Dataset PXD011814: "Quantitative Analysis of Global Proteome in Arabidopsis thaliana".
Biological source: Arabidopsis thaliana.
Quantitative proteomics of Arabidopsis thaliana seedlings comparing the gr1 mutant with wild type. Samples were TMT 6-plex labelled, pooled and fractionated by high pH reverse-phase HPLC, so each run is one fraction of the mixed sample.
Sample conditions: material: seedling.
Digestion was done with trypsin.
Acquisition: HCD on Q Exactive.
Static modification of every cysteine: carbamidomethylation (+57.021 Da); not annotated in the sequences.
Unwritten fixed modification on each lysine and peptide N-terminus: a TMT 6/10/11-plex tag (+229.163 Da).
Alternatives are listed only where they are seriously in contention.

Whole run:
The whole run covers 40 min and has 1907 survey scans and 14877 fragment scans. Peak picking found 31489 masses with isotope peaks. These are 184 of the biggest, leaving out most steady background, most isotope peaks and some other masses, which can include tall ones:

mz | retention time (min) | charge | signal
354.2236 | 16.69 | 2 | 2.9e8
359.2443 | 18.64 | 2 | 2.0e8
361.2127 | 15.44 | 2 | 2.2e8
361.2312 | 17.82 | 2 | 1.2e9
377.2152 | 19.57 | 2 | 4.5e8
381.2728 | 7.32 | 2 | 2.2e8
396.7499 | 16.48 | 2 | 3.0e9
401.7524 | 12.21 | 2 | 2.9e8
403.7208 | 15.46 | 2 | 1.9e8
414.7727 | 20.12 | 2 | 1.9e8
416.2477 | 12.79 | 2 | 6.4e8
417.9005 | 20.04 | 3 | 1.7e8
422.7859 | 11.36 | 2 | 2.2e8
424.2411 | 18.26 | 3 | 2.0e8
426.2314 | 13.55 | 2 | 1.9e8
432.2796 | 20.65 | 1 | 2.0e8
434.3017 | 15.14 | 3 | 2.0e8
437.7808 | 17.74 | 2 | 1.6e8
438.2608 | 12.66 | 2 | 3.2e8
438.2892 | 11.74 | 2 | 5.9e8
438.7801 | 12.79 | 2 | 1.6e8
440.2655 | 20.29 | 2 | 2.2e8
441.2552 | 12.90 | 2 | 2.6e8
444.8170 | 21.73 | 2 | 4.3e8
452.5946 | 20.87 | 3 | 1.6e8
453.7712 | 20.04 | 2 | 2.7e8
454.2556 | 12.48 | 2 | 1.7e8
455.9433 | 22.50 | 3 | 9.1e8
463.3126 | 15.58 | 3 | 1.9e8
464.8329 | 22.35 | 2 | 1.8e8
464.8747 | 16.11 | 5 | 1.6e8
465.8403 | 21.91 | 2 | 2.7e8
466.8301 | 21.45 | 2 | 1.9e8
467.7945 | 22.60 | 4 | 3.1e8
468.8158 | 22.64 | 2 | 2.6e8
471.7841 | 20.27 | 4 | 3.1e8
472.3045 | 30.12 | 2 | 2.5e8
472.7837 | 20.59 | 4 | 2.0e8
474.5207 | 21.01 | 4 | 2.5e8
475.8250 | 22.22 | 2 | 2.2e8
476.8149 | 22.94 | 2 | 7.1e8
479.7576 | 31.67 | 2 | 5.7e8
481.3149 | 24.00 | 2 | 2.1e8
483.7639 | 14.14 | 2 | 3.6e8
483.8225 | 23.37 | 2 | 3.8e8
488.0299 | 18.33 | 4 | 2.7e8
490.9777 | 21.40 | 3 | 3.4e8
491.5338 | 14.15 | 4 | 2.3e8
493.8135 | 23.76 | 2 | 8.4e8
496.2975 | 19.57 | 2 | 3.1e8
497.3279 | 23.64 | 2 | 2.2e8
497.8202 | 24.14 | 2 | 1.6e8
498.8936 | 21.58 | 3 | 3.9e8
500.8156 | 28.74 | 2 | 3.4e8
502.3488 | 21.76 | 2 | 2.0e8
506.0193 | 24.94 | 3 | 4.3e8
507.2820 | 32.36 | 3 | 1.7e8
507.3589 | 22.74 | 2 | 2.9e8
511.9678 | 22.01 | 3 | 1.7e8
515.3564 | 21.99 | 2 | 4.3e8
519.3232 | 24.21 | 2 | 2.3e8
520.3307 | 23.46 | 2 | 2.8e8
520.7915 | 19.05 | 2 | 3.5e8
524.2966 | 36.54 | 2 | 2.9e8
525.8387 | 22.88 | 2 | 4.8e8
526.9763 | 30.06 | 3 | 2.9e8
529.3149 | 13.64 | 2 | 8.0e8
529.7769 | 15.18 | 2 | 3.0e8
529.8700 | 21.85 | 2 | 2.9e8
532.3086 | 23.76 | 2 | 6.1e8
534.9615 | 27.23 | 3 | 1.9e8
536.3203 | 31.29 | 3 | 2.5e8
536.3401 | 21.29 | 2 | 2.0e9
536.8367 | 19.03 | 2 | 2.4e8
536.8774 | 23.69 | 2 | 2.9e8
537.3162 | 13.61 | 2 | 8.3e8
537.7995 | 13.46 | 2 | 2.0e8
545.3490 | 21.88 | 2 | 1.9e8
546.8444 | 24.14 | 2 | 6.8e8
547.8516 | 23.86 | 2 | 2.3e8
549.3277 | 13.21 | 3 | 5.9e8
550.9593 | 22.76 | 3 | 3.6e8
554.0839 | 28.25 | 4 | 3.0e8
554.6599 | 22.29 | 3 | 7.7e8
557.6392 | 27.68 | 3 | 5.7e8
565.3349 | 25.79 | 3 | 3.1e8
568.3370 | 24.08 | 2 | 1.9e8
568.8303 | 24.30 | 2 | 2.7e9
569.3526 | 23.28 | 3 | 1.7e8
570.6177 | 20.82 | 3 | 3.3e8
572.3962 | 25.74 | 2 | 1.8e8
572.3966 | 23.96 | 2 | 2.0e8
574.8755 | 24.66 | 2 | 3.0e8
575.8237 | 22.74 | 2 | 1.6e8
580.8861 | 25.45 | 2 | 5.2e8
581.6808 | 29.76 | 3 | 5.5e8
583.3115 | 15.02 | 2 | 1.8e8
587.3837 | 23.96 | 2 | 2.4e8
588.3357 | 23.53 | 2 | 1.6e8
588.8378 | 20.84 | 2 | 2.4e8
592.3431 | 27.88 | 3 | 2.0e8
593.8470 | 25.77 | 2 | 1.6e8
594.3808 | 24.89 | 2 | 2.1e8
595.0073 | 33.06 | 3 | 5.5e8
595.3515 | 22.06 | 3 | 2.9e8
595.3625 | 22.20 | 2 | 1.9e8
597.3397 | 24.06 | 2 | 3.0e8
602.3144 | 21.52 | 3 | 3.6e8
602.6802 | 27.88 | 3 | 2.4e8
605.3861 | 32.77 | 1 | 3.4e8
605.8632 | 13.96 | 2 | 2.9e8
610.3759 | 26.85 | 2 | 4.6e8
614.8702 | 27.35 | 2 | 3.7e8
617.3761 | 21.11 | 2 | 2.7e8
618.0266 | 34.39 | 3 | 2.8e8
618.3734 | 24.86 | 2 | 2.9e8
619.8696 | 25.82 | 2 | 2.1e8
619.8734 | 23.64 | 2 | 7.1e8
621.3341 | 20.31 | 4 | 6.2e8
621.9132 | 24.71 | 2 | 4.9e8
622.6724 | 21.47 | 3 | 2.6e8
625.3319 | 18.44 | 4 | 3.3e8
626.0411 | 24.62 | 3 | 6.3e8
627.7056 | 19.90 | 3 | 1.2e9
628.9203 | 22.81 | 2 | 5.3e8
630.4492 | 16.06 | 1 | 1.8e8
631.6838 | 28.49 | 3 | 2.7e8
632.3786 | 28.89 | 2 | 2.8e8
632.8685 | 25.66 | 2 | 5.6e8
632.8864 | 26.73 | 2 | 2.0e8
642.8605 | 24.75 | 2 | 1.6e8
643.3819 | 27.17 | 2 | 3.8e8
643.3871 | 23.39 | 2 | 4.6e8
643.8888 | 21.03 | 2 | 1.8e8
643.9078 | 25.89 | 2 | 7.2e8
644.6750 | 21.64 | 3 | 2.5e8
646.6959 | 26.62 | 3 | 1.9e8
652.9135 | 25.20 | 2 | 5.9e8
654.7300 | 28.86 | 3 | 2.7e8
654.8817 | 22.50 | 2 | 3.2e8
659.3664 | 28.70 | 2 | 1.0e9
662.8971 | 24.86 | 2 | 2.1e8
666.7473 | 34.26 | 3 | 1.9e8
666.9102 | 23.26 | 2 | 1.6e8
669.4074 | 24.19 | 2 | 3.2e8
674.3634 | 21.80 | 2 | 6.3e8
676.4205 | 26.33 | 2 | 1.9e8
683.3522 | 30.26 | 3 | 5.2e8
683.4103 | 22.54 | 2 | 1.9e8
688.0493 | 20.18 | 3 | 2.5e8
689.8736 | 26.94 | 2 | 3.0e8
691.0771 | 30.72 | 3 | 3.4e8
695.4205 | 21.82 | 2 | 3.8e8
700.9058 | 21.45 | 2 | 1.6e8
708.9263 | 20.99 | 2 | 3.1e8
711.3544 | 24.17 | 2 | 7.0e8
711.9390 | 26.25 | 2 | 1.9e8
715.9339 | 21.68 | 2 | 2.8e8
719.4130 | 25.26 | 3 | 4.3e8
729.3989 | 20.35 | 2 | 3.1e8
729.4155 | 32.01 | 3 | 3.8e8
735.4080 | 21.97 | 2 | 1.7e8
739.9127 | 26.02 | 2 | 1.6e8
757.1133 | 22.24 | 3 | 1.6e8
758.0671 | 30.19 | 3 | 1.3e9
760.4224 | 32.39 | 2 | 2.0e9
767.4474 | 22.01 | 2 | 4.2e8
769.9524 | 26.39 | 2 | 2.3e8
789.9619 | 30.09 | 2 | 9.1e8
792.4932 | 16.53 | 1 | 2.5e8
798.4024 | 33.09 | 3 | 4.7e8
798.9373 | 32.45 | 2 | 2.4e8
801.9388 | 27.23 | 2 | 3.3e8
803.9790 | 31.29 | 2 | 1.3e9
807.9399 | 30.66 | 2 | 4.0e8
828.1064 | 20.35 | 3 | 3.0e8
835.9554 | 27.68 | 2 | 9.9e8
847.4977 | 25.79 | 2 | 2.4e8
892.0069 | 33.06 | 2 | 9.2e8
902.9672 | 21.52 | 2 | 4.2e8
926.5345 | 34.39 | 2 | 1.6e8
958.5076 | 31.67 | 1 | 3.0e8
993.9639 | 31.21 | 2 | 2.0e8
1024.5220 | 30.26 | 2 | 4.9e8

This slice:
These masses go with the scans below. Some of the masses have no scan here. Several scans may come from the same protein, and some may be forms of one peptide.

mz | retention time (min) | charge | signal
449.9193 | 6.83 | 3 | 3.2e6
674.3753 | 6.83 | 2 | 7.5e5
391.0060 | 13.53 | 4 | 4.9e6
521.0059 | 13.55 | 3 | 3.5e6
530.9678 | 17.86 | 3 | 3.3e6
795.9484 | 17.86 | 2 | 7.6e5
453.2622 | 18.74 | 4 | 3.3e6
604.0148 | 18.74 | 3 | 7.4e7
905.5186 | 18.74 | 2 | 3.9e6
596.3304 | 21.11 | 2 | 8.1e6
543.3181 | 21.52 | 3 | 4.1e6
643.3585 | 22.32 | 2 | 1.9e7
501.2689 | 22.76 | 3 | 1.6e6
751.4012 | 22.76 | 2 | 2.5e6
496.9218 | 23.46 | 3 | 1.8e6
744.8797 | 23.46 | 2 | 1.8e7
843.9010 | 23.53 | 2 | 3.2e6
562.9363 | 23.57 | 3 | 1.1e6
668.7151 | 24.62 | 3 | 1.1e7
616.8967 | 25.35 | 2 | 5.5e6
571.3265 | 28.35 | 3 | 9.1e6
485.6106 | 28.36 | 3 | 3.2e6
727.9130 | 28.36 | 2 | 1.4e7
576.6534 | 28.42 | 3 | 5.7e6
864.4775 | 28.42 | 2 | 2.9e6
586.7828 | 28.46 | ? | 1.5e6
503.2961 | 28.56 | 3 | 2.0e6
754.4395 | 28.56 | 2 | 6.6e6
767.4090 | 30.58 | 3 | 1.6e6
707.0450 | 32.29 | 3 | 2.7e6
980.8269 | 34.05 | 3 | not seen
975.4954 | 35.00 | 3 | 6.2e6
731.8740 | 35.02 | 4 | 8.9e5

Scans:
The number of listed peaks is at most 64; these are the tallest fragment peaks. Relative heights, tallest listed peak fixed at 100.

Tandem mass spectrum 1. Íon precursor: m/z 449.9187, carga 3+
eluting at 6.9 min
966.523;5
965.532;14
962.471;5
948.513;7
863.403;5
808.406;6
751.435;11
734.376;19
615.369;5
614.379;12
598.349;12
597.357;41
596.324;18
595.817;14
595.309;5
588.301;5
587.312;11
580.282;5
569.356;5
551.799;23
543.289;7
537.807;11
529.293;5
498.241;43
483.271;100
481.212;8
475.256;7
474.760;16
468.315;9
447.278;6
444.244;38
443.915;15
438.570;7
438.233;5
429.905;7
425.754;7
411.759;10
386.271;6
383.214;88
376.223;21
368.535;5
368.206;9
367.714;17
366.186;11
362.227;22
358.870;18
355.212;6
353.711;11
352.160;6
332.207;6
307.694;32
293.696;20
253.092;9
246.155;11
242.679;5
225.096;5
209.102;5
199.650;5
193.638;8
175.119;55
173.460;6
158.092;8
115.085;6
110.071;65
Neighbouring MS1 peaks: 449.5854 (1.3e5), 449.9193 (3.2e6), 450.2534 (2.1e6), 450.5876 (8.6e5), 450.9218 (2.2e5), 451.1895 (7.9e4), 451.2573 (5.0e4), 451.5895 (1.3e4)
Fragment assignments:
175.119,y1 +R
246.155,y2 +A
383.214,y3 +H
498.241,y4 +D
734.376,y6 +HV
863.403,y7 +E
962.471,y8 +V
386.271,b1 +R
193.638,b1++
614.379,b3 +VE
307.694,b3++
751.435,b4 +H
376.223,b4++
425.754,b5++ +V
965.532,b6 +D
483.271,b6++
551.799,b7++ +H
587.312,b8++ +A
158.092,y1-NH3
366.186,y3-NH3
481.212,y4-NH3
580.282,y5-NH3
468.315,b2-NH3
597.357,b3-NH3
367.714,b4-NH3++
948.513,b6-NH3
474.760,b6-NH3++
543.289,b7-NH3++
443.915,precursor-H2O+++
444.244,precursor-NH3+++
209.102,int HA
225.096,int DH-CO
253.092,int DH
352.160,int HVD
110.071,H immonium
Sequences that fit:
#1 RVEHVDHAR (99%)
Source protein: Monodehydroascorbate reductase 2 (MDAR2, Q93WJ8) (or a close relative)

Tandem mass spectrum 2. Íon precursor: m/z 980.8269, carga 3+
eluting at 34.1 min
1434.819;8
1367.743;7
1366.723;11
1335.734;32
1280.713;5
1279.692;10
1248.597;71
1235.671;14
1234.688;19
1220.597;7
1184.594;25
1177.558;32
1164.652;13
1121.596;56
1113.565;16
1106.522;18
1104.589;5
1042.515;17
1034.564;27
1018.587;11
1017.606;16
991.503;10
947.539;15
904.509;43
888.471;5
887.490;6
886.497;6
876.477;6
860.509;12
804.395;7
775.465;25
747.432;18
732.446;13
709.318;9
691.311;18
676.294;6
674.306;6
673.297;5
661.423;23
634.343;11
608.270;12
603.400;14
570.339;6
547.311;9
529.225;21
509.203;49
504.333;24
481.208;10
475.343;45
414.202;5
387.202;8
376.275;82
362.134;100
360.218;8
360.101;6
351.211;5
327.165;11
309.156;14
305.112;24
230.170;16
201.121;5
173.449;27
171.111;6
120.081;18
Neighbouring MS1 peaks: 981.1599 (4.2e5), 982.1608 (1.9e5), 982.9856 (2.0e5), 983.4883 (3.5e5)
Fragment assignments:
376.275,y1 +K
475.343,y2 +V
661.423,y3 +W
775.465,y4 +N
904.509,y5 +E
1164.652,y7 +FI
1279.692,y8 +D
1366.723,y9 +S
547.311,b3 +GLM(+15.99)
634.343,b4 +S
747.432,b5 +I
876.477,b6 +E
991.503,b7 +D
1106.522,b8 +D
1177.558,b9 +A
1248.597,b10 +A
886.497,y5-H2O
887.490,y5-NH3
1113.565,b9-CH4SO
1184.594,b10-CH4SO
1220.597,a10
309.156,int PTQ-H2O
327.165,int PTQ
360.101,int EDD
529.225,int PTQSD
676.294,int PTQSDF
120.081,F immonium
230.170,whole tag
Sequences that fit:
#1 GLM(+15.99)SIEDDAAPTQSDFIENWVK (99%)
Source protein: Beta carbonic anhydrase 4 (BCA4, Q94CE4)

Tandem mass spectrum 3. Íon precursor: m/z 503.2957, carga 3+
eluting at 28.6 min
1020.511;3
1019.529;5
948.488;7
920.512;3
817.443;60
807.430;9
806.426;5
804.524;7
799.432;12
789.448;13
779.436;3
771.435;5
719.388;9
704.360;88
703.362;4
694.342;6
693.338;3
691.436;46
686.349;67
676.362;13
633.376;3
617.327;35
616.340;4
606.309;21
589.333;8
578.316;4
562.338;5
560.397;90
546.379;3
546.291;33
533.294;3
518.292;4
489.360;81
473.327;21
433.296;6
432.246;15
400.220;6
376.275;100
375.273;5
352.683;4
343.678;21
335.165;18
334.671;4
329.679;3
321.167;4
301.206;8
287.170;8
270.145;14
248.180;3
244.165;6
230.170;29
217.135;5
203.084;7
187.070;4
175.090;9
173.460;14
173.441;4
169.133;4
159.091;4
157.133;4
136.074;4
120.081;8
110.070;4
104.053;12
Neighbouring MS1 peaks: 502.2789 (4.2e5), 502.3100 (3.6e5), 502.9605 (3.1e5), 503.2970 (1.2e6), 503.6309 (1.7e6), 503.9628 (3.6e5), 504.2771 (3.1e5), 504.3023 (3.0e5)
Fragment assignments:
376.275,y1 +K
489.360,y2 +L
560.397,y3 +A
691.436,y4 +M
804.524,y5 +L
301.206,b1 +A
432.246,b2 +M
546.291,b3 +N
617.327,b4 +A
704.360,b5 +S
817.443,b6 +L
948.488,b7 +M
1019.529,b8 +A
686.349,b5-H2O
799.432,b6-H2O
518.292,a3
589.333,a4
676.362,a5
789.448,a6
175.090,int MA-CO
203.084,int MA
104.053,M immonium
230.170,whole tag
Sequences that fit:
#1 AMNASLMALK (99%)
Source protein: Beta-amylase 3, chloroplastic (BAM3, O23553)

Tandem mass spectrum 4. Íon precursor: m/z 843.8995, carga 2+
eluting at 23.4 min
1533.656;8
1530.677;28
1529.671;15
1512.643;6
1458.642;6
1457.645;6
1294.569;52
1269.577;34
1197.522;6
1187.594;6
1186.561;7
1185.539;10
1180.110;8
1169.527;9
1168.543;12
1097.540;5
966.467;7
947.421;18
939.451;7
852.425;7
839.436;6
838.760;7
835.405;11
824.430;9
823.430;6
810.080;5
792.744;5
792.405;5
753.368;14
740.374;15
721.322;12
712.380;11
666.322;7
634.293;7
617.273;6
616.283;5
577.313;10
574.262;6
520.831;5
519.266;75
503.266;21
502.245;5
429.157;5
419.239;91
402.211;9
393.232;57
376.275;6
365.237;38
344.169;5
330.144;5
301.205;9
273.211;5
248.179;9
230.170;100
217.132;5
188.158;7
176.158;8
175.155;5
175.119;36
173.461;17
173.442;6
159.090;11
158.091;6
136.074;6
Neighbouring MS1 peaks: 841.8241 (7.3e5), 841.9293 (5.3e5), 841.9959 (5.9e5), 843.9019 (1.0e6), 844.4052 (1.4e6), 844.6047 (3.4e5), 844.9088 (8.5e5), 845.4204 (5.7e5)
Fragment assignments:
175.119,y1 +R
519.266,y4 +GTW
634.293,y5 +N(+0.98)
721.322,y6 +S
947.421,y8 +PE
1197.522,y10 +SY
1294.569,y11 +P
393.232,b1 +Y
577.313,b3 +PS
740.374,b4 +Y
966.467,b6 +PE
1168.543,b8 +SN(+0.98)
158.091,y1-NH3
344.169,y2-NH3
502.245,y4-NH3
616.283,y5-H2O
617.273,y5-NH3
365.237,a1
712.380,a4
136.074,Y immonium
159.090,W immonium
230.170,whole tag
Sequences that fit:
#1 YPSYPESN(+0.98)GTWR (99%)
Source protein: Beta-amylase 3, chloroplastic (BAM3, O23553)

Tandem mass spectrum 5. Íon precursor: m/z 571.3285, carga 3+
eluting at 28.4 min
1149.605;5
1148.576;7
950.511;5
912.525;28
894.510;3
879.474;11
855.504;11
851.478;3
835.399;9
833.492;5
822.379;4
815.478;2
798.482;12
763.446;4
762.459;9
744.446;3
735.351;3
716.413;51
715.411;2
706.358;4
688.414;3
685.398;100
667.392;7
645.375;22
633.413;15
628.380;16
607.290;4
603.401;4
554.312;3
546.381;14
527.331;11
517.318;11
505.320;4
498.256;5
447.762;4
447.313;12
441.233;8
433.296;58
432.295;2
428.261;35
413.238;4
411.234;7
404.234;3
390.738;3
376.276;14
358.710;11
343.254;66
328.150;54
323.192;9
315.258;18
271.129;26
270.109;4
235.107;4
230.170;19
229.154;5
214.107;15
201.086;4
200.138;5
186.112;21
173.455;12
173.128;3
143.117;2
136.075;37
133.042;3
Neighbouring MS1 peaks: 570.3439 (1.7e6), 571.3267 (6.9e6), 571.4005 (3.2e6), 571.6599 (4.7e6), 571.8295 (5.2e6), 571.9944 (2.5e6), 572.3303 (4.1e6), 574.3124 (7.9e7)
Fragment assignments:
376.276,y1 +K
433.296,y2 +G
546.381,y3 +I
633.413,y4 +S
762.459,y5 +E
833.492,y6 +A
404.234,b2 +SS
517.318,b3 +L
645.375,b4 +Q
716.413,b5 +A
879.474,b6 +Y
950.511,b7 +A
744.446,y5-H2O
815.478,y6-H2O
1148.576,b9-H2O
688.414,a5
851.478,a6
136.075,Y immonium
230.170,whole tag
Sequences that fit:
#1 SSLQAYAESIGK (90%)
Source protein: Beta-amylase 3, chloroplastic (BAM3, O23553)

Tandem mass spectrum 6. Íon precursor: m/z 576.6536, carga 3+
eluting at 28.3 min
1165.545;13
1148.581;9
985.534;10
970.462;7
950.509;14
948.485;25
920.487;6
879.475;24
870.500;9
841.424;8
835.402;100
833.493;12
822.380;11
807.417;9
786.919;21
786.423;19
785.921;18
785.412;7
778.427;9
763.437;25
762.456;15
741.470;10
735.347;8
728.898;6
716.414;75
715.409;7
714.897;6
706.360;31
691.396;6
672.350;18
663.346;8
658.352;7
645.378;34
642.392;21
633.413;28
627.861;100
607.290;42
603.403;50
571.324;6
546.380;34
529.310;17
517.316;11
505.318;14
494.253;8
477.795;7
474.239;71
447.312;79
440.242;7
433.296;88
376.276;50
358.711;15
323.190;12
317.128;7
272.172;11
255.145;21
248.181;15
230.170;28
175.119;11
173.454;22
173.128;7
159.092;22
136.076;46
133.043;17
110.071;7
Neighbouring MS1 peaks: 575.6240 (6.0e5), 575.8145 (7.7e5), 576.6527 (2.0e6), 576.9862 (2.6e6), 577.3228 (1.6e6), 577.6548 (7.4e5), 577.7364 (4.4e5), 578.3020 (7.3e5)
Fragment assignments:
175.119,y1 +R
272.172,y2 +P
529.310,y5 +GSI
642.392,y6 +L
741.470,y7 +V
870.500,y8 +E
985.534,y9 +D
571.324,y10++ +R
627.861,y11++ +L
474.239,b2 +ED
494.253,b6++
672.350,b10++
728.898,b11++ +I
255.145,y2-NH3
841.424,b5-NH3
970.462,b6-NH3
663.346,b10-H2O++
230.170,whole tag
Sequences that fit:
#1 EDLRDEVLGSIPR (99%)
Source protein: Nuclear transcription factor Y subunit C-9 (NFYC9, Q8L4B2)

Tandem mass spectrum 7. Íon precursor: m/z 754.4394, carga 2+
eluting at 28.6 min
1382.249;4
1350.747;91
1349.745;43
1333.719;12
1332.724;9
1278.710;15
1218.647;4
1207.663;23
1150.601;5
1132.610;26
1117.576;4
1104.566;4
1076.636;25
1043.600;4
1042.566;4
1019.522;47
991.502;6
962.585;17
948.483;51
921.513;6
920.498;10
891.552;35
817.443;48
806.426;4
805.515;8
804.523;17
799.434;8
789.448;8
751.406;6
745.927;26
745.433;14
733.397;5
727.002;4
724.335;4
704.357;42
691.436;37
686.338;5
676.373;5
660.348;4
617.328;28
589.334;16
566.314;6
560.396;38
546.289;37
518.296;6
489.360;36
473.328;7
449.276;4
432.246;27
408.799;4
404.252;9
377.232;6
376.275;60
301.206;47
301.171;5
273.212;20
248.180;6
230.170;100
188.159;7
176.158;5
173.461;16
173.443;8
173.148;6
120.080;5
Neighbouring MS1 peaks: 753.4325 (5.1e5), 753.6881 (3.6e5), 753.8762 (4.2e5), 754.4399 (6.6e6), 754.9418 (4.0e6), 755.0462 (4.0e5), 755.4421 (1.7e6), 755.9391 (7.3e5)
Same neutral mass as scan 3, in a different charge state and at about the same time. The peaks in common include that scan's b6, b7, b8, y1, y2, y3, y4 and y5.
Fragment assignments:
376.275,y1 +K
489.360,y2 +L
560.396,y3 +A
691.436,y4 +M
804.523,y5 +L
891.552,y6 +S
962.585,y7 +A
1076.636,y8 +N
1207.663,y9 +M
301.206,b1 +A
432.246,b2 +M
546.289,b3 +N
617.328,b4 +A
704.357,b5 +S
817.443,b6 +L
948.483,b7 +M
1019.522,b8 +A
1132.610,b9 +L
686.338,b5-H2O
799.434,b6-H2O
273.212,a1
404.252,a2
518.296,a3
589.334,a4
789.448,a6
745.433,precursor-H2O++
745.927,precursor-NH3++
230.170,whole tag
Sequences that fit:
#1 AMNASLMALK (99%)
Source protein: Beta-amylase 3, chloroplastic (BAM3, O23553)

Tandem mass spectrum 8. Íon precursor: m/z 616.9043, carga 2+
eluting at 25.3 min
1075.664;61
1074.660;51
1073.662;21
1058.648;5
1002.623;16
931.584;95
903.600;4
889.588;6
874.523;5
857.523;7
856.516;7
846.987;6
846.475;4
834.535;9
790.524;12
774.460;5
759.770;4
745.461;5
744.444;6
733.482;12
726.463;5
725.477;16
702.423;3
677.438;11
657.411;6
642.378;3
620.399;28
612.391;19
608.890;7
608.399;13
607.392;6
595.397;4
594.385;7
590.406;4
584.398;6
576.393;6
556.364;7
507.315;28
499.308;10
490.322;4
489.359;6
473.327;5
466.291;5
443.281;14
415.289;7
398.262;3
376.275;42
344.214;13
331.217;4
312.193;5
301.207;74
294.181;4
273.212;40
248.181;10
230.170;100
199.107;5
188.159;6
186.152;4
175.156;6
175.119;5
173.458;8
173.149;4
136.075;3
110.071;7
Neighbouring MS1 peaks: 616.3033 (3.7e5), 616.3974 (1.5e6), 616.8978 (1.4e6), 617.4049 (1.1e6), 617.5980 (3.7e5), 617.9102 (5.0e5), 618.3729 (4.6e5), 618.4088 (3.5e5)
Fragment assignments:
376.275,y1 +K
507.315,y2 +M
620.399,y3 +L
733.482,y4 +I
834.535,y5 +T
931.584,y6 +P
466.291,y6++
301.207,b1 +A
398.262,b2 +P
499.308,b3 +T
612.391,b4 +I
725.477,b5 +L
856.516,b6 +M
594.385,b4-H2O
273.212,a1
584.398,a4
607.392,precursor-H2O++
199.107,int PT
294.181,int PTI-H2O
312.193,int PTI
230.170,whole tag
857.523,b6 isotope
Sequences that fit:
#1 APTILMK selected as M+1 (90%)
Source protein: Beta-galactosidase 2 (BGAL2, Q9LFA6)

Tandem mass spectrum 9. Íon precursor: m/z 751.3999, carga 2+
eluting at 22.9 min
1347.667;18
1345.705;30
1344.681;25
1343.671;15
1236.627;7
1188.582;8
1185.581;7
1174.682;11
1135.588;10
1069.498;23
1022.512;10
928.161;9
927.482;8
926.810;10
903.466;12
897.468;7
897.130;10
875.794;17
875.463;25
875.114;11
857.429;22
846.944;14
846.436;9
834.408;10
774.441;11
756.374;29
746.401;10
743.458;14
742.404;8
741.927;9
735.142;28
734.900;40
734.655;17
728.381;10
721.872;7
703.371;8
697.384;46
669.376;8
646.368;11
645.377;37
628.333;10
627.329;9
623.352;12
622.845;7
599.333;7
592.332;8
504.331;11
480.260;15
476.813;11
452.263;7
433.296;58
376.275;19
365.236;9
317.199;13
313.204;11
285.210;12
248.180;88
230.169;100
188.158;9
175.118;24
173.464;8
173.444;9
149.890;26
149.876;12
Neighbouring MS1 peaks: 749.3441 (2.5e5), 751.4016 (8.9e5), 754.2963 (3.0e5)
Fragment assignments:
376.275,y1 +K
433.296,y2 +G
645.377,y4 +PN(+0.98)
875.463,y6 +ET
1022.512,y7 +F
1185.581,y8 +Y
317.199,b1 +S
480.260,b2 +Y
627.329,b3 +F
756.374,b4 +E
857.429,b5 +T
1069.498,b7 +PN(+0.98)
452.263,a2
599.333,a3
728.381,a4
742.404,precursor-H2O++
230.169,whole tag
Sequences that fit:
#1 SYFETPN(+0.98)GK (99%)
Source protein: Caffeoylshikimate esterase (CSE, Q9C942)

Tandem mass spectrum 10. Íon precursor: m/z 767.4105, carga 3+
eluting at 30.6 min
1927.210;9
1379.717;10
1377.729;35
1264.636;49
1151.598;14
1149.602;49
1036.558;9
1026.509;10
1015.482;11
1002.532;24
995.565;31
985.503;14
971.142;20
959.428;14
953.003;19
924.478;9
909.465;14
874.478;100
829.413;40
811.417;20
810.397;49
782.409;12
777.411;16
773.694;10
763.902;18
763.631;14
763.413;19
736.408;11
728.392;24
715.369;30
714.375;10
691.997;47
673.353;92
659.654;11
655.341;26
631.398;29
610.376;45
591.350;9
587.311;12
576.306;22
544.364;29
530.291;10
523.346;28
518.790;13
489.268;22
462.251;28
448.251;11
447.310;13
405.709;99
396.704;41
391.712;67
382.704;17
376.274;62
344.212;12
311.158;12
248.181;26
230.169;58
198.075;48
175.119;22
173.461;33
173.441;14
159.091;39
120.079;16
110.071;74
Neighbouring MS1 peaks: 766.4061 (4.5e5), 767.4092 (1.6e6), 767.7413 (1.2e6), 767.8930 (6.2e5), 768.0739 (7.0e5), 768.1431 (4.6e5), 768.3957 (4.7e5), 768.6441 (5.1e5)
Fragment assignments:
175.119,y1 +R
591.350,y5
777.411,y7 +GE
874.478,y8 +P
1002.532,y9 +Q
1149.602,y10 +F
1264.636,y11 +N(+0.98)
1377.729,y12 +L
489.268,b2 +VC
673.353,b4 +PS
810.397,b5 +H
405.709,b5++
462.251,b6++ +I
518.790,b7++ +L
1151.598,b8 +N(+0.98)
576.306,b8++
985.503,y9-NH3
655.341,b4-H2O
396.704,b5-H2O++
782.409,b12-NH3++
110.071,H immonium
120.079,F immonium
230.169,whole tag
Sequences that fit:
#1 VCPSHILN(+0.98)FQPGEAFVVR (90%)
Source protein: Beta carbonic anhydrase 4 (BCA4, Q94CE4)

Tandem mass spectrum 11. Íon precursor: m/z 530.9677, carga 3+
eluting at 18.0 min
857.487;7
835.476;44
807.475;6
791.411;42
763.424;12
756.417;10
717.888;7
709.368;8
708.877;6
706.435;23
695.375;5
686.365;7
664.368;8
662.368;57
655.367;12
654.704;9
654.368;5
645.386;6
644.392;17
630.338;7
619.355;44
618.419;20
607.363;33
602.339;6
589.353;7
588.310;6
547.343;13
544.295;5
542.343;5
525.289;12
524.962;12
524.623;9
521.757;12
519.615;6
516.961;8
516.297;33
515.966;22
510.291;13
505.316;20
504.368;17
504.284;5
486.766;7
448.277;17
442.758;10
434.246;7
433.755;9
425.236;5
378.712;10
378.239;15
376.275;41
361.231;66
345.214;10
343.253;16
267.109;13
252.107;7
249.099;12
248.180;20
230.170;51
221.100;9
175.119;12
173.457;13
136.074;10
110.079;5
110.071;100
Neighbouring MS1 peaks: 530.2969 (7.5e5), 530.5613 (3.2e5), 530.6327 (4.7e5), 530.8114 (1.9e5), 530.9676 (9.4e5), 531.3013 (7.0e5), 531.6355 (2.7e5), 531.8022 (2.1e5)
Fragment assignments:
376.275,y1 +K
505.316,y2 +E
619.355,y3 +N
756.417,y4 +H
378.712,y4++
343.253,b1 +I
607.363,b3 +YT
706.435,b4 +V
835.476,b5 +E
486.766,b6++ +H
602.339,y3-NH3
589.353,b3-H2O
807.475,a5
524.962,precursor-H2O+++
525.289,precursor-NH3+++
110.071,H immonium
136.074,Y immonium
230.170,whole tag
Sequences that fit:
#1 IYTVEHNEK (99%)
Source protein: Beta-galactosidase 9 (BGAL9, Q9SCV3)

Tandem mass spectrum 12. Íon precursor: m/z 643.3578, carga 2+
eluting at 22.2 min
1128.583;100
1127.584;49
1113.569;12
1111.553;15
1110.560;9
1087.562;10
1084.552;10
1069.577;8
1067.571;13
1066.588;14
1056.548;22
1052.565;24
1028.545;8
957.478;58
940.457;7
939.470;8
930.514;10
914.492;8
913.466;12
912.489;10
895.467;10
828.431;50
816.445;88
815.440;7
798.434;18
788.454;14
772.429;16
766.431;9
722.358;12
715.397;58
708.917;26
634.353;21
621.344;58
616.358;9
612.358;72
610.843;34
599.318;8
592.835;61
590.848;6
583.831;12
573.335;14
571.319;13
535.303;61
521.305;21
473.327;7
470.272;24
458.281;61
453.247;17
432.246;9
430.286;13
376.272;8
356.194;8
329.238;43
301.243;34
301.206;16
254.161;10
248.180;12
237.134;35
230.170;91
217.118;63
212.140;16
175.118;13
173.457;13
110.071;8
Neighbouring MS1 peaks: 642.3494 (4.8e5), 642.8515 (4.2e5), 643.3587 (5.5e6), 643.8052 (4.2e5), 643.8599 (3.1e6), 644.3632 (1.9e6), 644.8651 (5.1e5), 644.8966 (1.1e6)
Fragment assignments:
217.118,y2 +PT
470.272,y4 +PR
571.319,y5 +T
828.431,y7 +WA
957.478,y8 +E
329.238,b1 +V
458.281,b2 +E
715.397,b4 +WA
816.445,b5 +T
535.303,b7++ +PR
583.831,b8++ +P
356.194,y3-NH3
453.247,y4-NH3
939.470,y8-H2O
940.457,y8-NH3
798.434,b5-H2O
1052.565,b7-NH3
301.243,a1
430.286,a2
788.454,a5
634.353,precursor-H2O++
254.161,int PR
230.170,whole tag
Sequences that fit:
#1 VEWATPRPT (99%)
Source protein: Eukaryotic translation initiation factor 3 subunit G (EIF3G1, F4J6A1)

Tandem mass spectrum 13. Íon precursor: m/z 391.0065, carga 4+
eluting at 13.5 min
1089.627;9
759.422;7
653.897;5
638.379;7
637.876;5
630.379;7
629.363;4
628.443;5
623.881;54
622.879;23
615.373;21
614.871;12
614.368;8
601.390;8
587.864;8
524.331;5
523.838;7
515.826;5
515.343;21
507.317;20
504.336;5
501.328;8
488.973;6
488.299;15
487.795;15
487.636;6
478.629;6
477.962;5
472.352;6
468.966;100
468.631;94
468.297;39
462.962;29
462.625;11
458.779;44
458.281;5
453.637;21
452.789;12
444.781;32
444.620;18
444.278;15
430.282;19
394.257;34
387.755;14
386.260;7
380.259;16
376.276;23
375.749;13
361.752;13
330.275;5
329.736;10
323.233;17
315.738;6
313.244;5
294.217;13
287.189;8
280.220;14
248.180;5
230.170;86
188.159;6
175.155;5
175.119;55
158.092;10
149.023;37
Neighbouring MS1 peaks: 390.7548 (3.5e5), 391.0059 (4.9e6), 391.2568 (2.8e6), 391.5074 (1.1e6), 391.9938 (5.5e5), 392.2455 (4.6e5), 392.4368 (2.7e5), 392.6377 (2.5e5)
Fragment assignments:
175.119,y1 +R
323.233,y3++ +LK
387.755,y4++ +E
487.795,y6++ +AE
294.217,b1++ +K
329.736,b2++ +A
394.257,b3++ +E
458.779,b4++ +E
158.092,y1-NH3
230.170,whole tag
488.299,y6++ isotope
Sequences that fit:
#1 KAEELKR (95%)
Source protein: Protein MODIFIER OF SNC1 11 (MOS11, Q9LZ08)

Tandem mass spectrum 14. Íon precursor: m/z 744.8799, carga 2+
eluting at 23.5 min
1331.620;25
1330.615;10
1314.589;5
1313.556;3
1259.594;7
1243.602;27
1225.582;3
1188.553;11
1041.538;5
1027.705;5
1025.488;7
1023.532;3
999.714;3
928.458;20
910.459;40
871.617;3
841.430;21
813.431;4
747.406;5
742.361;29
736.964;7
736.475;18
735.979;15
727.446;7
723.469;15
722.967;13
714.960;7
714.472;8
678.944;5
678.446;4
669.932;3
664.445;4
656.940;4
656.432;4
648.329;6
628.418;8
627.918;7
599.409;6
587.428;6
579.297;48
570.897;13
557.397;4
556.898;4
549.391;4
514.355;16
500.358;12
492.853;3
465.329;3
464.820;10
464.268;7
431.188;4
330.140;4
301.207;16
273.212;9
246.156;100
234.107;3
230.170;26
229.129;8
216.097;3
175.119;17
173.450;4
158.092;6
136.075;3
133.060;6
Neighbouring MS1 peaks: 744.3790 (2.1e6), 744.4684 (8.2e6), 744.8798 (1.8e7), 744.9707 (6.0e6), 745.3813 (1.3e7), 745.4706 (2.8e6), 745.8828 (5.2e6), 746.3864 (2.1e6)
Fragment assignments:
175.119,y1 +R
246.156,y2 +A
648.329,y6
910.459,y8 +YV
1025.488,y9 +D
1188.553,y10 +Y
301.207,b1 +A
464.268,b2 +Y
579.297,b3 +D
742.361,b4 +Y
841.430,b5 +V
928.458,b6 +S
1041.538,b7 +I
1243.602,b9 +SD
158.092,y1-NH3
229.129,y2-NH3
431.188,y4-NH3
1023.532,b7-H2O
1225.582,b9-H2O
273.212,a1
813.431,a5
136.075,Y immonium
230.170,whole tag
Sequences that fit:
#1 AYDYVSISDAR (99%)
Source protein: 26S proteasome non-ATPase regulatory subunit 8 homolog A (RPN12A, Q9SGW3)

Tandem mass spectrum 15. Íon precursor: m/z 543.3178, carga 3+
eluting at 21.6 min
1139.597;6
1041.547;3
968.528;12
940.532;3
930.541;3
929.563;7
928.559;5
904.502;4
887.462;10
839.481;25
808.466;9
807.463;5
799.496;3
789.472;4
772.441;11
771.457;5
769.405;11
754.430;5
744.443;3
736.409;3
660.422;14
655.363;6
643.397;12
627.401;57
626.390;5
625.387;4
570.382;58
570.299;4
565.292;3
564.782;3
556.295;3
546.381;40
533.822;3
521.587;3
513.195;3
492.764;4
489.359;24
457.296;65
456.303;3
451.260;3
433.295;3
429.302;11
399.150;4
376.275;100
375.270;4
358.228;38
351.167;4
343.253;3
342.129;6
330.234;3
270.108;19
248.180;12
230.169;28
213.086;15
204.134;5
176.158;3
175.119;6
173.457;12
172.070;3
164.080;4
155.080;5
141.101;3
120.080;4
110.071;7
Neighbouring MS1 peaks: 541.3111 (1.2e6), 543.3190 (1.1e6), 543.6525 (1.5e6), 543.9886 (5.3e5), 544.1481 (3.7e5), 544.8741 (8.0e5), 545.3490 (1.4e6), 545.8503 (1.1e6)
Fragment assignments:
376.275,y1 +K
489.359,y2 +L
546.381,y3 +G
660.422,y4 +N
789.472,y5 +E
904.502,y6 +D
358.228,b1 +Q
457.296,b2 +V
570.382,b3 +I
627.401,b4 +G
839.481,b6 +PD
968.528,b7 +E
1139.597,b9 +NG
643.397,y4-NH3
771.457,y5-H2O
772.441,y5-NH3
887.462,y6-NH3
492.764,y7-NH3++
1041.547,y8-NH3
330.234,a1
429.302,a2
940.532,a7
155.080,int GP
172.070,int NG
213.086,int PD
270.108,int GPD
342.129,int PDE
399.150,int GPDE
513.195,int PDENG
230.169,whole tag
Sequences that fit:
#1 QVIGPDENGLK (99%)
Source protein: Eukaryotic translation initiation factor 3 subunit G (EIF3G1, F4J6A1)

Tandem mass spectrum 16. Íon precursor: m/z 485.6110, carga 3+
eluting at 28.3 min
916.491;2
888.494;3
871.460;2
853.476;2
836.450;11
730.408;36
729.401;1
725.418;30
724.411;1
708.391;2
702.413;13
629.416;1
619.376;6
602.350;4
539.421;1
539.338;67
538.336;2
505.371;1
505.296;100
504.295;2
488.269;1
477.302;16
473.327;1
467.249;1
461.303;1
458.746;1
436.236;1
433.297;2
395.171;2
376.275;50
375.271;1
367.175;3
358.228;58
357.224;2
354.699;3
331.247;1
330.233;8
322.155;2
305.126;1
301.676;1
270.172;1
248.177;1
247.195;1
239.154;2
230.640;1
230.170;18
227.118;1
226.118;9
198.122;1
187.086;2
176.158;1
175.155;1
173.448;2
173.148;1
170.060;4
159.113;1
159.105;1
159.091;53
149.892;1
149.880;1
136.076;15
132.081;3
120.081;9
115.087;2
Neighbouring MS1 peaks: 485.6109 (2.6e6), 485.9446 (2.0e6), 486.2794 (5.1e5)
Fragment assignments:
376.275,y1 +K
539.338,y2 +Y
270.172,y2++
725.418,y3 +W
853.476,y4 +Q
358.228,b1 +Q
505.296,b2 +F
602.350,b3 +P
730.408,b4 +Q
916.491,b5 +W
708.391,y3-NH3
354.699,y3-NH3++
836.450,y4-NH3
488.269,b2-NH3
330.233,a1
477.302,a2
702.413,a4
888.494,a5
198.122,int PQ-CO
226.118,int PQ
120.081,F immonium
136.076,Y immonium
159.091,W immonium
230.170,whole tag
Sequences that fit:
#1 QFPQWYK (99%)
Source protein: Monodehydroascorbate reductase 2 (MDAR2, Q93WJ8)

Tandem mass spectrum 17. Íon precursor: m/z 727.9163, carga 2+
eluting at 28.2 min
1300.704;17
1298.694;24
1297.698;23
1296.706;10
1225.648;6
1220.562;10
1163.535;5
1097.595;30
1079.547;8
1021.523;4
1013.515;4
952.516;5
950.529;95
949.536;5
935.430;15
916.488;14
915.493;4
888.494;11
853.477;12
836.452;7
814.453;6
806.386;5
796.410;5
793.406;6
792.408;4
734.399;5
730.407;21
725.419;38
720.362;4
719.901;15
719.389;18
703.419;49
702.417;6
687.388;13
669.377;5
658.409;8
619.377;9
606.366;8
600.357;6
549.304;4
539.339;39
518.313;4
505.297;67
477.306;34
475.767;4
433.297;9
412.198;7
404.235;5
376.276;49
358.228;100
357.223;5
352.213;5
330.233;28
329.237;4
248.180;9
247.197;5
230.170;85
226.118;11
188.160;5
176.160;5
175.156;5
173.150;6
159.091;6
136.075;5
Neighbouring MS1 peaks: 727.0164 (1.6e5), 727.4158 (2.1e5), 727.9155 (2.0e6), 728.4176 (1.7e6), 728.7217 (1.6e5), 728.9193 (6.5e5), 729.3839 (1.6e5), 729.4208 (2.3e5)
Same neutral mass as scan 16, at another charge and at about the same time. Recurring here: that scan's b1, b2, b4, b5, y1, y2, y3 and y4.
Fragment assignments:
376.276,y1 +K
539.339,y2 +Y
725.419,y3 +W
853.477,y4 +Q
950.529,y5 +P
475.767,y5++
1097.595,y6 +F
549.304,y6++
358.228,b1 +Q
505.297,b2 +F
730.407,b4 +PQ
916.488,b5 +W
1079.547,b6 +Y
836.452,y4-NH3
330.233,a1
477.306,a2
702.417,a4
888.494,a5
226.118,int PQ
412.198,int PQW
136.075,Y immonium
159.091,W immonium
230.170,whole tag
Sequences that fit:
#1 QFPQWYK (99%)
Source protein: Monodehydroascorbate reductase 2 (MDAR2, Q93WJ8)

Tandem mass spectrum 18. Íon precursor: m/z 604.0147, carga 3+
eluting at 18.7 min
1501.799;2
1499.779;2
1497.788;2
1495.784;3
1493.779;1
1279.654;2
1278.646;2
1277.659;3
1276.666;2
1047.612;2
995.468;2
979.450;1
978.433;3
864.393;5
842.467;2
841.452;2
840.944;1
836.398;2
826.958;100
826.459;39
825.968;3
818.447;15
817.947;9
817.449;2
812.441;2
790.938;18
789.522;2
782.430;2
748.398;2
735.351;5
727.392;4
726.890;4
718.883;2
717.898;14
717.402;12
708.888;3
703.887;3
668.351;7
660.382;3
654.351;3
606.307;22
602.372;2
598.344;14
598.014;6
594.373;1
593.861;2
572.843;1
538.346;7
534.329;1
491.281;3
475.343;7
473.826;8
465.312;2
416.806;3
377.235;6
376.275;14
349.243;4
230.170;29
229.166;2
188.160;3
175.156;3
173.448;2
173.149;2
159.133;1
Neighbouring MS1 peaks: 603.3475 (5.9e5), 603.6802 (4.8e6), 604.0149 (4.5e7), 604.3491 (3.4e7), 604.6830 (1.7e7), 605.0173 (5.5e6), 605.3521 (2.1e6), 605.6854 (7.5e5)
Fragment assignments:
376.275,y1 +K
475.343,y2 +V
416.806,y3++ +K
473.826,y4++ +N
538.346,y5++ +E
660.382,y7++ +DE
717.402,y8++ +N
377.235,b1 +F
491.281,b2 +N
606.307,b3 +D
735.351,b4 +E
864.393,b5 +E
978.433,b6 +N
668.351,b7++ +K
465.312,y4-NH3++
593.861,y6-H2O++
349.243,a1
836.398,a5
598.014,precursor-H2O+++
598.344,precursor-NH3+++
230.170,whole tag
717.898,y8++ isotope
Sequences that fit:
#1 FNDEENKVK (99%)
Source protein: Eukaryotic translation initiation factor 3 subunit G (EIF3G1, F4J6A1)

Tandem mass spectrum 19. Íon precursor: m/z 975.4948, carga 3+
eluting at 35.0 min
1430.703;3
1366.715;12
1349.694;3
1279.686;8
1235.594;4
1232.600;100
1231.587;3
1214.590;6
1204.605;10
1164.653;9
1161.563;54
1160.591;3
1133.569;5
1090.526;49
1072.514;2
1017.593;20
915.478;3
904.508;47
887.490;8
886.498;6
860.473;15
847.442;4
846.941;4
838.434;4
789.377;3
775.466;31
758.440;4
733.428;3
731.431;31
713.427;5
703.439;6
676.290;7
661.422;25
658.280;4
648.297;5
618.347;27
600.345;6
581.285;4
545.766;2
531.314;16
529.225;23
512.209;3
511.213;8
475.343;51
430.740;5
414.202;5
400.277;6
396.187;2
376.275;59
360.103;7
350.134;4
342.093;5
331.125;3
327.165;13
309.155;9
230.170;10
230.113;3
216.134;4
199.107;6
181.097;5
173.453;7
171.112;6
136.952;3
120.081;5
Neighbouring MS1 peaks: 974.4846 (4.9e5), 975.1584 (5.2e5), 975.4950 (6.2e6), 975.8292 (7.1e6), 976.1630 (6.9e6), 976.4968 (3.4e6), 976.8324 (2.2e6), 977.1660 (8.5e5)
Compared with scan 2, the neutral mass is about 16.00 Da lighter. Recurring here: that scan's y1, y2, y3, y4, y5, y7, y8 and y9. Moved by the same mass: scan 2's b3 to 531.314, b4 to 618.347, b5 to 731.431, b6 to 860.473, b8 to 1090.526.
Fragment assignments:
376.275,y1 +K
475.343,y2 +V
661.422,y3 +W
775.466,y4 +N
904.508,y5 +E
1017.593,y6 +I
1164.653,y7 +F
1279.686,y8 +D
1366.715,y9 +S
846.941,y12++ +PTQ
400.277,b2 +GL
531.314,b3 +M
618.347,b4 +S
731.431,b5 +I
860.473,b6 +E
1090.526,b8 +DD
1161.563,b9 +A
1232.600,b10 +A
1430.703,b12 +PT
758.440,y4-NH3
886.498,y5-H2O
1349.694,y9-NH3
838.434,y12-NH3++
713.427,b5-H2O
1072.514,b8-H2O
1214.590,b10-H2O
703.439,a5
1133.569,a9
1204.605,a10
171.112,int PT-CO
181.097,int PT-H2O
199.107,int PT
230.113,int TQ
309.155,int PTQ-H2O
327.165,int PTQ
331.125,int QSD
342.093,int EDD-H2O
350.134,int SDF
360.103,int EDD
529.225,int PTQSD
676.290,int PTQSDF
120.081,F immonium
230.170,whole tag
847.442,y12++ isotope
Sequences that fit:
#1 GLMSIEDDAAPTQSDFIENWVK (99%)
Source protein: Beta carbonic anhydrase 4 (BCA4, Q94CE4)

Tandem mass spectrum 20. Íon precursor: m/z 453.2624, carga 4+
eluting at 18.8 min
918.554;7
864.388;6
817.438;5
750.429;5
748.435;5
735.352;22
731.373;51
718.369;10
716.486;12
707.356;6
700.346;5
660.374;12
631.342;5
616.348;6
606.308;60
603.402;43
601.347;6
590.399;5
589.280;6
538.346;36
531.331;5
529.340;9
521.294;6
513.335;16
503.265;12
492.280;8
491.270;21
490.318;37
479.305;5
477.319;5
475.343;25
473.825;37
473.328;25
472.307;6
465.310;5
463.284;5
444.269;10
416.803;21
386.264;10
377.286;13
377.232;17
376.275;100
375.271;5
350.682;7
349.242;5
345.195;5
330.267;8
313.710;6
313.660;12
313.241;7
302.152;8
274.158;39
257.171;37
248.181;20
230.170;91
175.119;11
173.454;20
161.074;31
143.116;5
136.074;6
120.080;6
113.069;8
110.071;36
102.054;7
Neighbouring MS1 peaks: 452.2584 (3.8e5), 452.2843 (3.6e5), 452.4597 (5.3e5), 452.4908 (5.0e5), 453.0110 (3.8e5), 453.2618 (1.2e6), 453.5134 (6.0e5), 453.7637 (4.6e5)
Same neutral mass as scan 18, at another charge and at about the same time. Recurring here: scan 18's b4, b5, y1, y2, y3++, y4++, y5++ and y7++.
Fragment assignments:
376.275,y1 +K
475.343,y2 +V
416.803,y3++ +K
473.825,y4++ +N
538.346,y5++ +E
660.374,y7++ +DE
606.308,b3 +FND
735.352,b4 +E
864.388,b5 +E
465.310,y4-NH3++
529.340,y5-H2O++
589.280,b3-NH3
349.242,a1
463.284,a2
707.356,a4
601.347,int ENK
102.054,E immonium
120.080,F immonium
230.170,whole tag
Sequences that fit:
#1 FNDEENKVK (99%)
Source protein: Eukaryotic translation initiation factor 3 subunit G (EIF3G1, F4J6A1)

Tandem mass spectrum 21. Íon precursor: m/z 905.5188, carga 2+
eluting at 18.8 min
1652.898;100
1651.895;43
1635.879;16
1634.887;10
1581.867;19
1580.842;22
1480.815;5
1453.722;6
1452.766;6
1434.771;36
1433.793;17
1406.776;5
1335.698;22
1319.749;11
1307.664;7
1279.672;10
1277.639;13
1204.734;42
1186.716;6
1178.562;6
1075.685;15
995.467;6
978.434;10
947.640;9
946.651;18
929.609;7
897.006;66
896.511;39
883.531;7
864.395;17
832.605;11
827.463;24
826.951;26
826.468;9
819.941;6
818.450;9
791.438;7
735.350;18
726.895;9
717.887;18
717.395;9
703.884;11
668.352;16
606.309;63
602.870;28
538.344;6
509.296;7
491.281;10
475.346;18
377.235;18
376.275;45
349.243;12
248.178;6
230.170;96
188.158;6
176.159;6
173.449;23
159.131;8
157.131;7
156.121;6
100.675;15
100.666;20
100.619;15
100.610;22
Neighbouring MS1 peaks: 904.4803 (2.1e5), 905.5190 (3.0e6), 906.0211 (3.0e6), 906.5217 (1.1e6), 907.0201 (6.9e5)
The same neutral mass as scan 18, in a different charge state and at about the same time. Shared peaks include that scan's b4, b5, b6, b7++, y1, y2, y5++ and y8++.
Fragment assignments:
376.275,y1 +K
475.346,y2 +V
832.605,y3 +K
946.651,y4 +N
1075.685,y5 +E
538.344,y5++
1204.734,y6 +E
602.870,y6++
1319.749,y7 +D
1433.793,y8 +N
717.395,y8++
377.235,b1 +F
491.281,b2 +N
606.309,b3 +D
735.350,b4 +E
864.395,b5 +E
978.434,b6 +N
1335.698,b7 +K
668.352,b7++
1434.771,b8 +V
717.887,b8++
929.609,y4-NH3
1186.716,y6-H2O
349.243,a1
1406.776,a8
896.511,precursor-H2O++
897.006,precursor-NH3++
230.170,whole tag
Sequences that fit:
#1 FNDEENKVK (99%)
Source protein: Eukaryotic translation initiation factor 3 subunit G (EIF3G1, F4J6A1)

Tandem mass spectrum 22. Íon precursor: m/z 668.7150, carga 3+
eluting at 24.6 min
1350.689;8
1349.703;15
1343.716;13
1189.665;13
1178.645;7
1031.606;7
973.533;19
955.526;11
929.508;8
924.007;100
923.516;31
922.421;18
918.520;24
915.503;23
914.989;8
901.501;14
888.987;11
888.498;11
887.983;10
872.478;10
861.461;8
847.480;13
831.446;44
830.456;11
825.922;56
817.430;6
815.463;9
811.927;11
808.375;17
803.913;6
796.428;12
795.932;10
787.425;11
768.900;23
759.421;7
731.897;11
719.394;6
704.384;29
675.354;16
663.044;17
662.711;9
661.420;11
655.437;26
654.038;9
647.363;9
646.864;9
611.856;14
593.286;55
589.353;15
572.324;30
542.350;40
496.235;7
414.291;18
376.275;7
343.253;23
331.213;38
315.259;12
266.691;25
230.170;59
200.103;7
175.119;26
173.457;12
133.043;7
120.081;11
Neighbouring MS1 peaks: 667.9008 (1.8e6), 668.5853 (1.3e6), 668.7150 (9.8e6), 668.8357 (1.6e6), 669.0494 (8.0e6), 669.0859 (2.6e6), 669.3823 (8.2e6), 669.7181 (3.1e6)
Fragment assignments:
175.119,y1 +R
266.691,y2++ +K
661.420,y3 +E
331.213,y3++
847.480,y5 +AD
918.520,y6 +A
1031.606,y7 +I
1189.665,y9 +GT
1349.703,y10 +C
675.354,y10++
731.897,y11++ +I
795.932,y12++ +Q
831.446,y13++ +A
343.253,b1 +L
414.291,b2 +A
542.350,b3 +Q
655.437,b4 +I
815.463,b5 +C
872.478,b6 +G
973.533,b7 +T
1343.716,b11
759.421,y4-NH3
830.456,y5-NH3
901.501,y6-NH3
955.526,b7-H2O
315.259,a1
662.711,precursor-H2O+++
663.044,precursor-NH3+++
200.103,int AQ
133.043,C(cam) immonium
230.170,whole tag
796.428,y12++ isotope
Sequences that fit:
#1 LAQICGTIAADEKR (99%)
Source protein: Stearoyl-[acyl-carrier-protein] 9-desaturase 7, chloroplastic (FAB2, O22832)

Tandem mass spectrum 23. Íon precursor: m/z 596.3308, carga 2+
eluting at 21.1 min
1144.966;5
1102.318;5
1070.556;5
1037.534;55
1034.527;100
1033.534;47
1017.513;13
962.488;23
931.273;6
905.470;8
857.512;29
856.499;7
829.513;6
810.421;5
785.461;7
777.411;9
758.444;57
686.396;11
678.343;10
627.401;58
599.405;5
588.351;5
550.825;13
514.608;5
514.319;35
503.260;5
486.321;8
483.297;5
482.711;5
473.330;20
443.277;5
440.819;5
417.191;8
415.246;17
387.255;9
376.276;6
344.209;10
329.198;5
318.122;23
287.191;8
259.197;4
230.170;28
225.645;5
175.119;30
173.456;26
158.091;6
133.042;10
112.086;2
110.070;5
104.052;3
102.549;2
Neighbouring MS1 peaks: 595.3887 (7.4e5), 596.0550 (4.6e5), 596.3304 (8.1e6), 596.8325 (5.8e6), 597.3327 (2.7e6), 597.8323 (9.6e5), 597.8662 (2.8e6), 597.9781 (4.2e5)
Fragment assignments:
175.119,y1 +R
678.343,y5
777.411,y6 +V
905.470,y8 +GA
287.191,b1 +G
344.209,b2 +G
415.246,b3 +A
514.319,b4 +V
627.401,b5 +L
758.444,b6 +M
857.512,b7 +V
158.091,y1-NH3
318.122,y2-NH3
417.191,y3-NH3
259.197,a1
387.255,a3
486.321,a4
599.405,a5
829.513,a7
104.052,M immonium
112.086,R-NH3 immonium
133.042,C(cam) immonium
230.170,whole tag
Sequences that fit:
#1 GGAVLMVCR (99%)
Source protein: Eukaryotic translation initiation factor 3 subunit G (EIF3G1, F4J6A1)

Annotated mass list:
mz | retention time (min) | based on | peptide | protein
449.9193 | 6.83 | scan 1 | RVEHVDHAR | MDAR2 (or a close relative)
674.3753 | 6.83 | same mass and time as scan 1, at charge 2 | RVEHVDHAR | MDAR2 (or a close relative)
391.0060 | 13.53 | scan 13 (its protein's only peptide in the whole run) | KAEELKR | MOS11 (rests on one peptide)
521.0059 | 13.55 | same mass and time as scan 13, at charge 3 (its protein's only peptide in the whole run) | KAEELKR | MOS11 (rests on one peptide)
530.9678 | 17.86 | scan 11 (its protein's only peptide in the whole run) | IYTVEHNEK | BGAL9 (rests on one peptide)
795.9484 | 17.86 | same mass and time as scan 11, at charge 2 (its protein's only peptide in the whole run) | IYTVEHNEK | BGAL9 (rests on one peptide)
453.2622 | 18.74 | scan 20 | FNDEENKVK | EIF3G1
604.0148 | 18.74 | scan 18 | FNDEENKVK | EIF3G1
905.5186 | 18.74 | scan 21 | FNDEENKVK | EIF3G1
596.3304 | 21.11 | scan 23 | GGAVLMVCR | EIF3G1
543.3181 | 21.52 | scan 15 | QVIGPDENGLK | EIF3G1
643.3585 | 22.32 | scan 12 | VEWATPRPT | EIF3G1
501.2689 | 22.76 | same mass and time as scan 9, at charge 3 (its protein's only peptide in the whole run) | SYFETPN(+0.98)GK | CSE (rests on one peptide)
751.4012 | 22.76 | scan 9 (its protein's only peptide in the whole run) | SYFETPN(+0.98)GK | CSE (rests on one peptide)
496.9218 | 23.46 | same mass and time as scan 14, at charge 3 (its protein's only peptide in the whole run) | AYDYVSISDAR | RPN12A (rests on one peptide)
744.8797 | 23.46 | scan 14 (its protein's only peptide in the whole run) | AYDYVSISDAR | RPN12A (rests on one peptide)
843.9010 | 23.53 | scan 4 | YPSYPESN(+0.98)GTWR | BAM3
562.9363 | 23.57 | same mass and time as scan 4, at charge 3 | YPSYPESN(+0.98)GTWR | BAM3
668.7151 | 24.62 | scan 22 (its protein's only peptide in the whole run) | LAQICGTIAADEKR | FAB2 (rests on one peptide)
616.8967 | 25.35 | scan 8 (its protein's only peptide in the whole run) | APTILMK selected as M+1 | BGAL2 (rests on one peptide)
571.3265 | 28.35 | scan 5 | SSLQAYAESIGK | BAM3
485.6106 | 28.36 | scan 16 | QFPQWYK | MDAR2
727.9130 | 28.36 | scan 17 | QFPQWYK | MDAR2
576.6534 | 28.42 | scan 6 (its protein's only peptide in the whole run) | EDLRDEVLGSIPR | NFYC9 (rests on one peptide)
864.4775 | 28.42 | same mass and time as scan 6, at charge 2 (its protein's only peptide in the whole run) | EDLRDEVLGSIPR | NFYC9 (rests on one peptide)
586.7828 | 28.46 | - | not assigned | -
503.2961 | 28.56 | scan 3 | AMNASLMALK | BAM3
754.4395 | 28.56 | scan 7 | AMNASLMALK | BAM3
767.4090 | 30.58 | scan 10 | VCPSHILN(+0.98)FQPGEAFVVR | BCA4
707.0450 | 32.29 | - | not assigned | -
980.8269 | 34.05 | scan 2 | GLM(+15.99)SIEDDAAPTQSDFIENWVK | BCA4
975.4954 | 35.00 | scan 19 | GLMSIEDDAAPTQSDFIENWVK | BCA4
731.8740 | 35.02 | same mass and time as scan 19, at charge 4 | GLMSIEDDAAPTQSDFIENWVK | BCA4

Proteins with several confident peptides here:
- Scans 1, 16 and 17: 2 peptides of Monodehydroascorbate reductase 2 (MDAR2, Q93WJ8). These scans cover residues 78-84 and 312-320 of its 435 residues. 1 of the peptides could also come from a close relative.
- Scans 2, 10 and 19: 2 peptides of Beta carbonic anhydrase 4 (BCA4, Q94CE4). These scans cover residues 114-131 and 177-198 of its 280 residues.
- Scans 3, 4, 5 and 7: 3 peptides of Beta-amylase 3, chloroplastic (BAM3, O23553). These scans cover residues 108-117, 262-273 and 289-300 of its 548 residues.
- Scans 12, 15, 18, 20, 21 and 23: 4 peptides of Eukaryotic translation initiation factor 3 subunit G (EIF3G1, F4J6A1). These scans cover residues 31-41, 48-56, 159-167 and 313-321 of its 321 residues.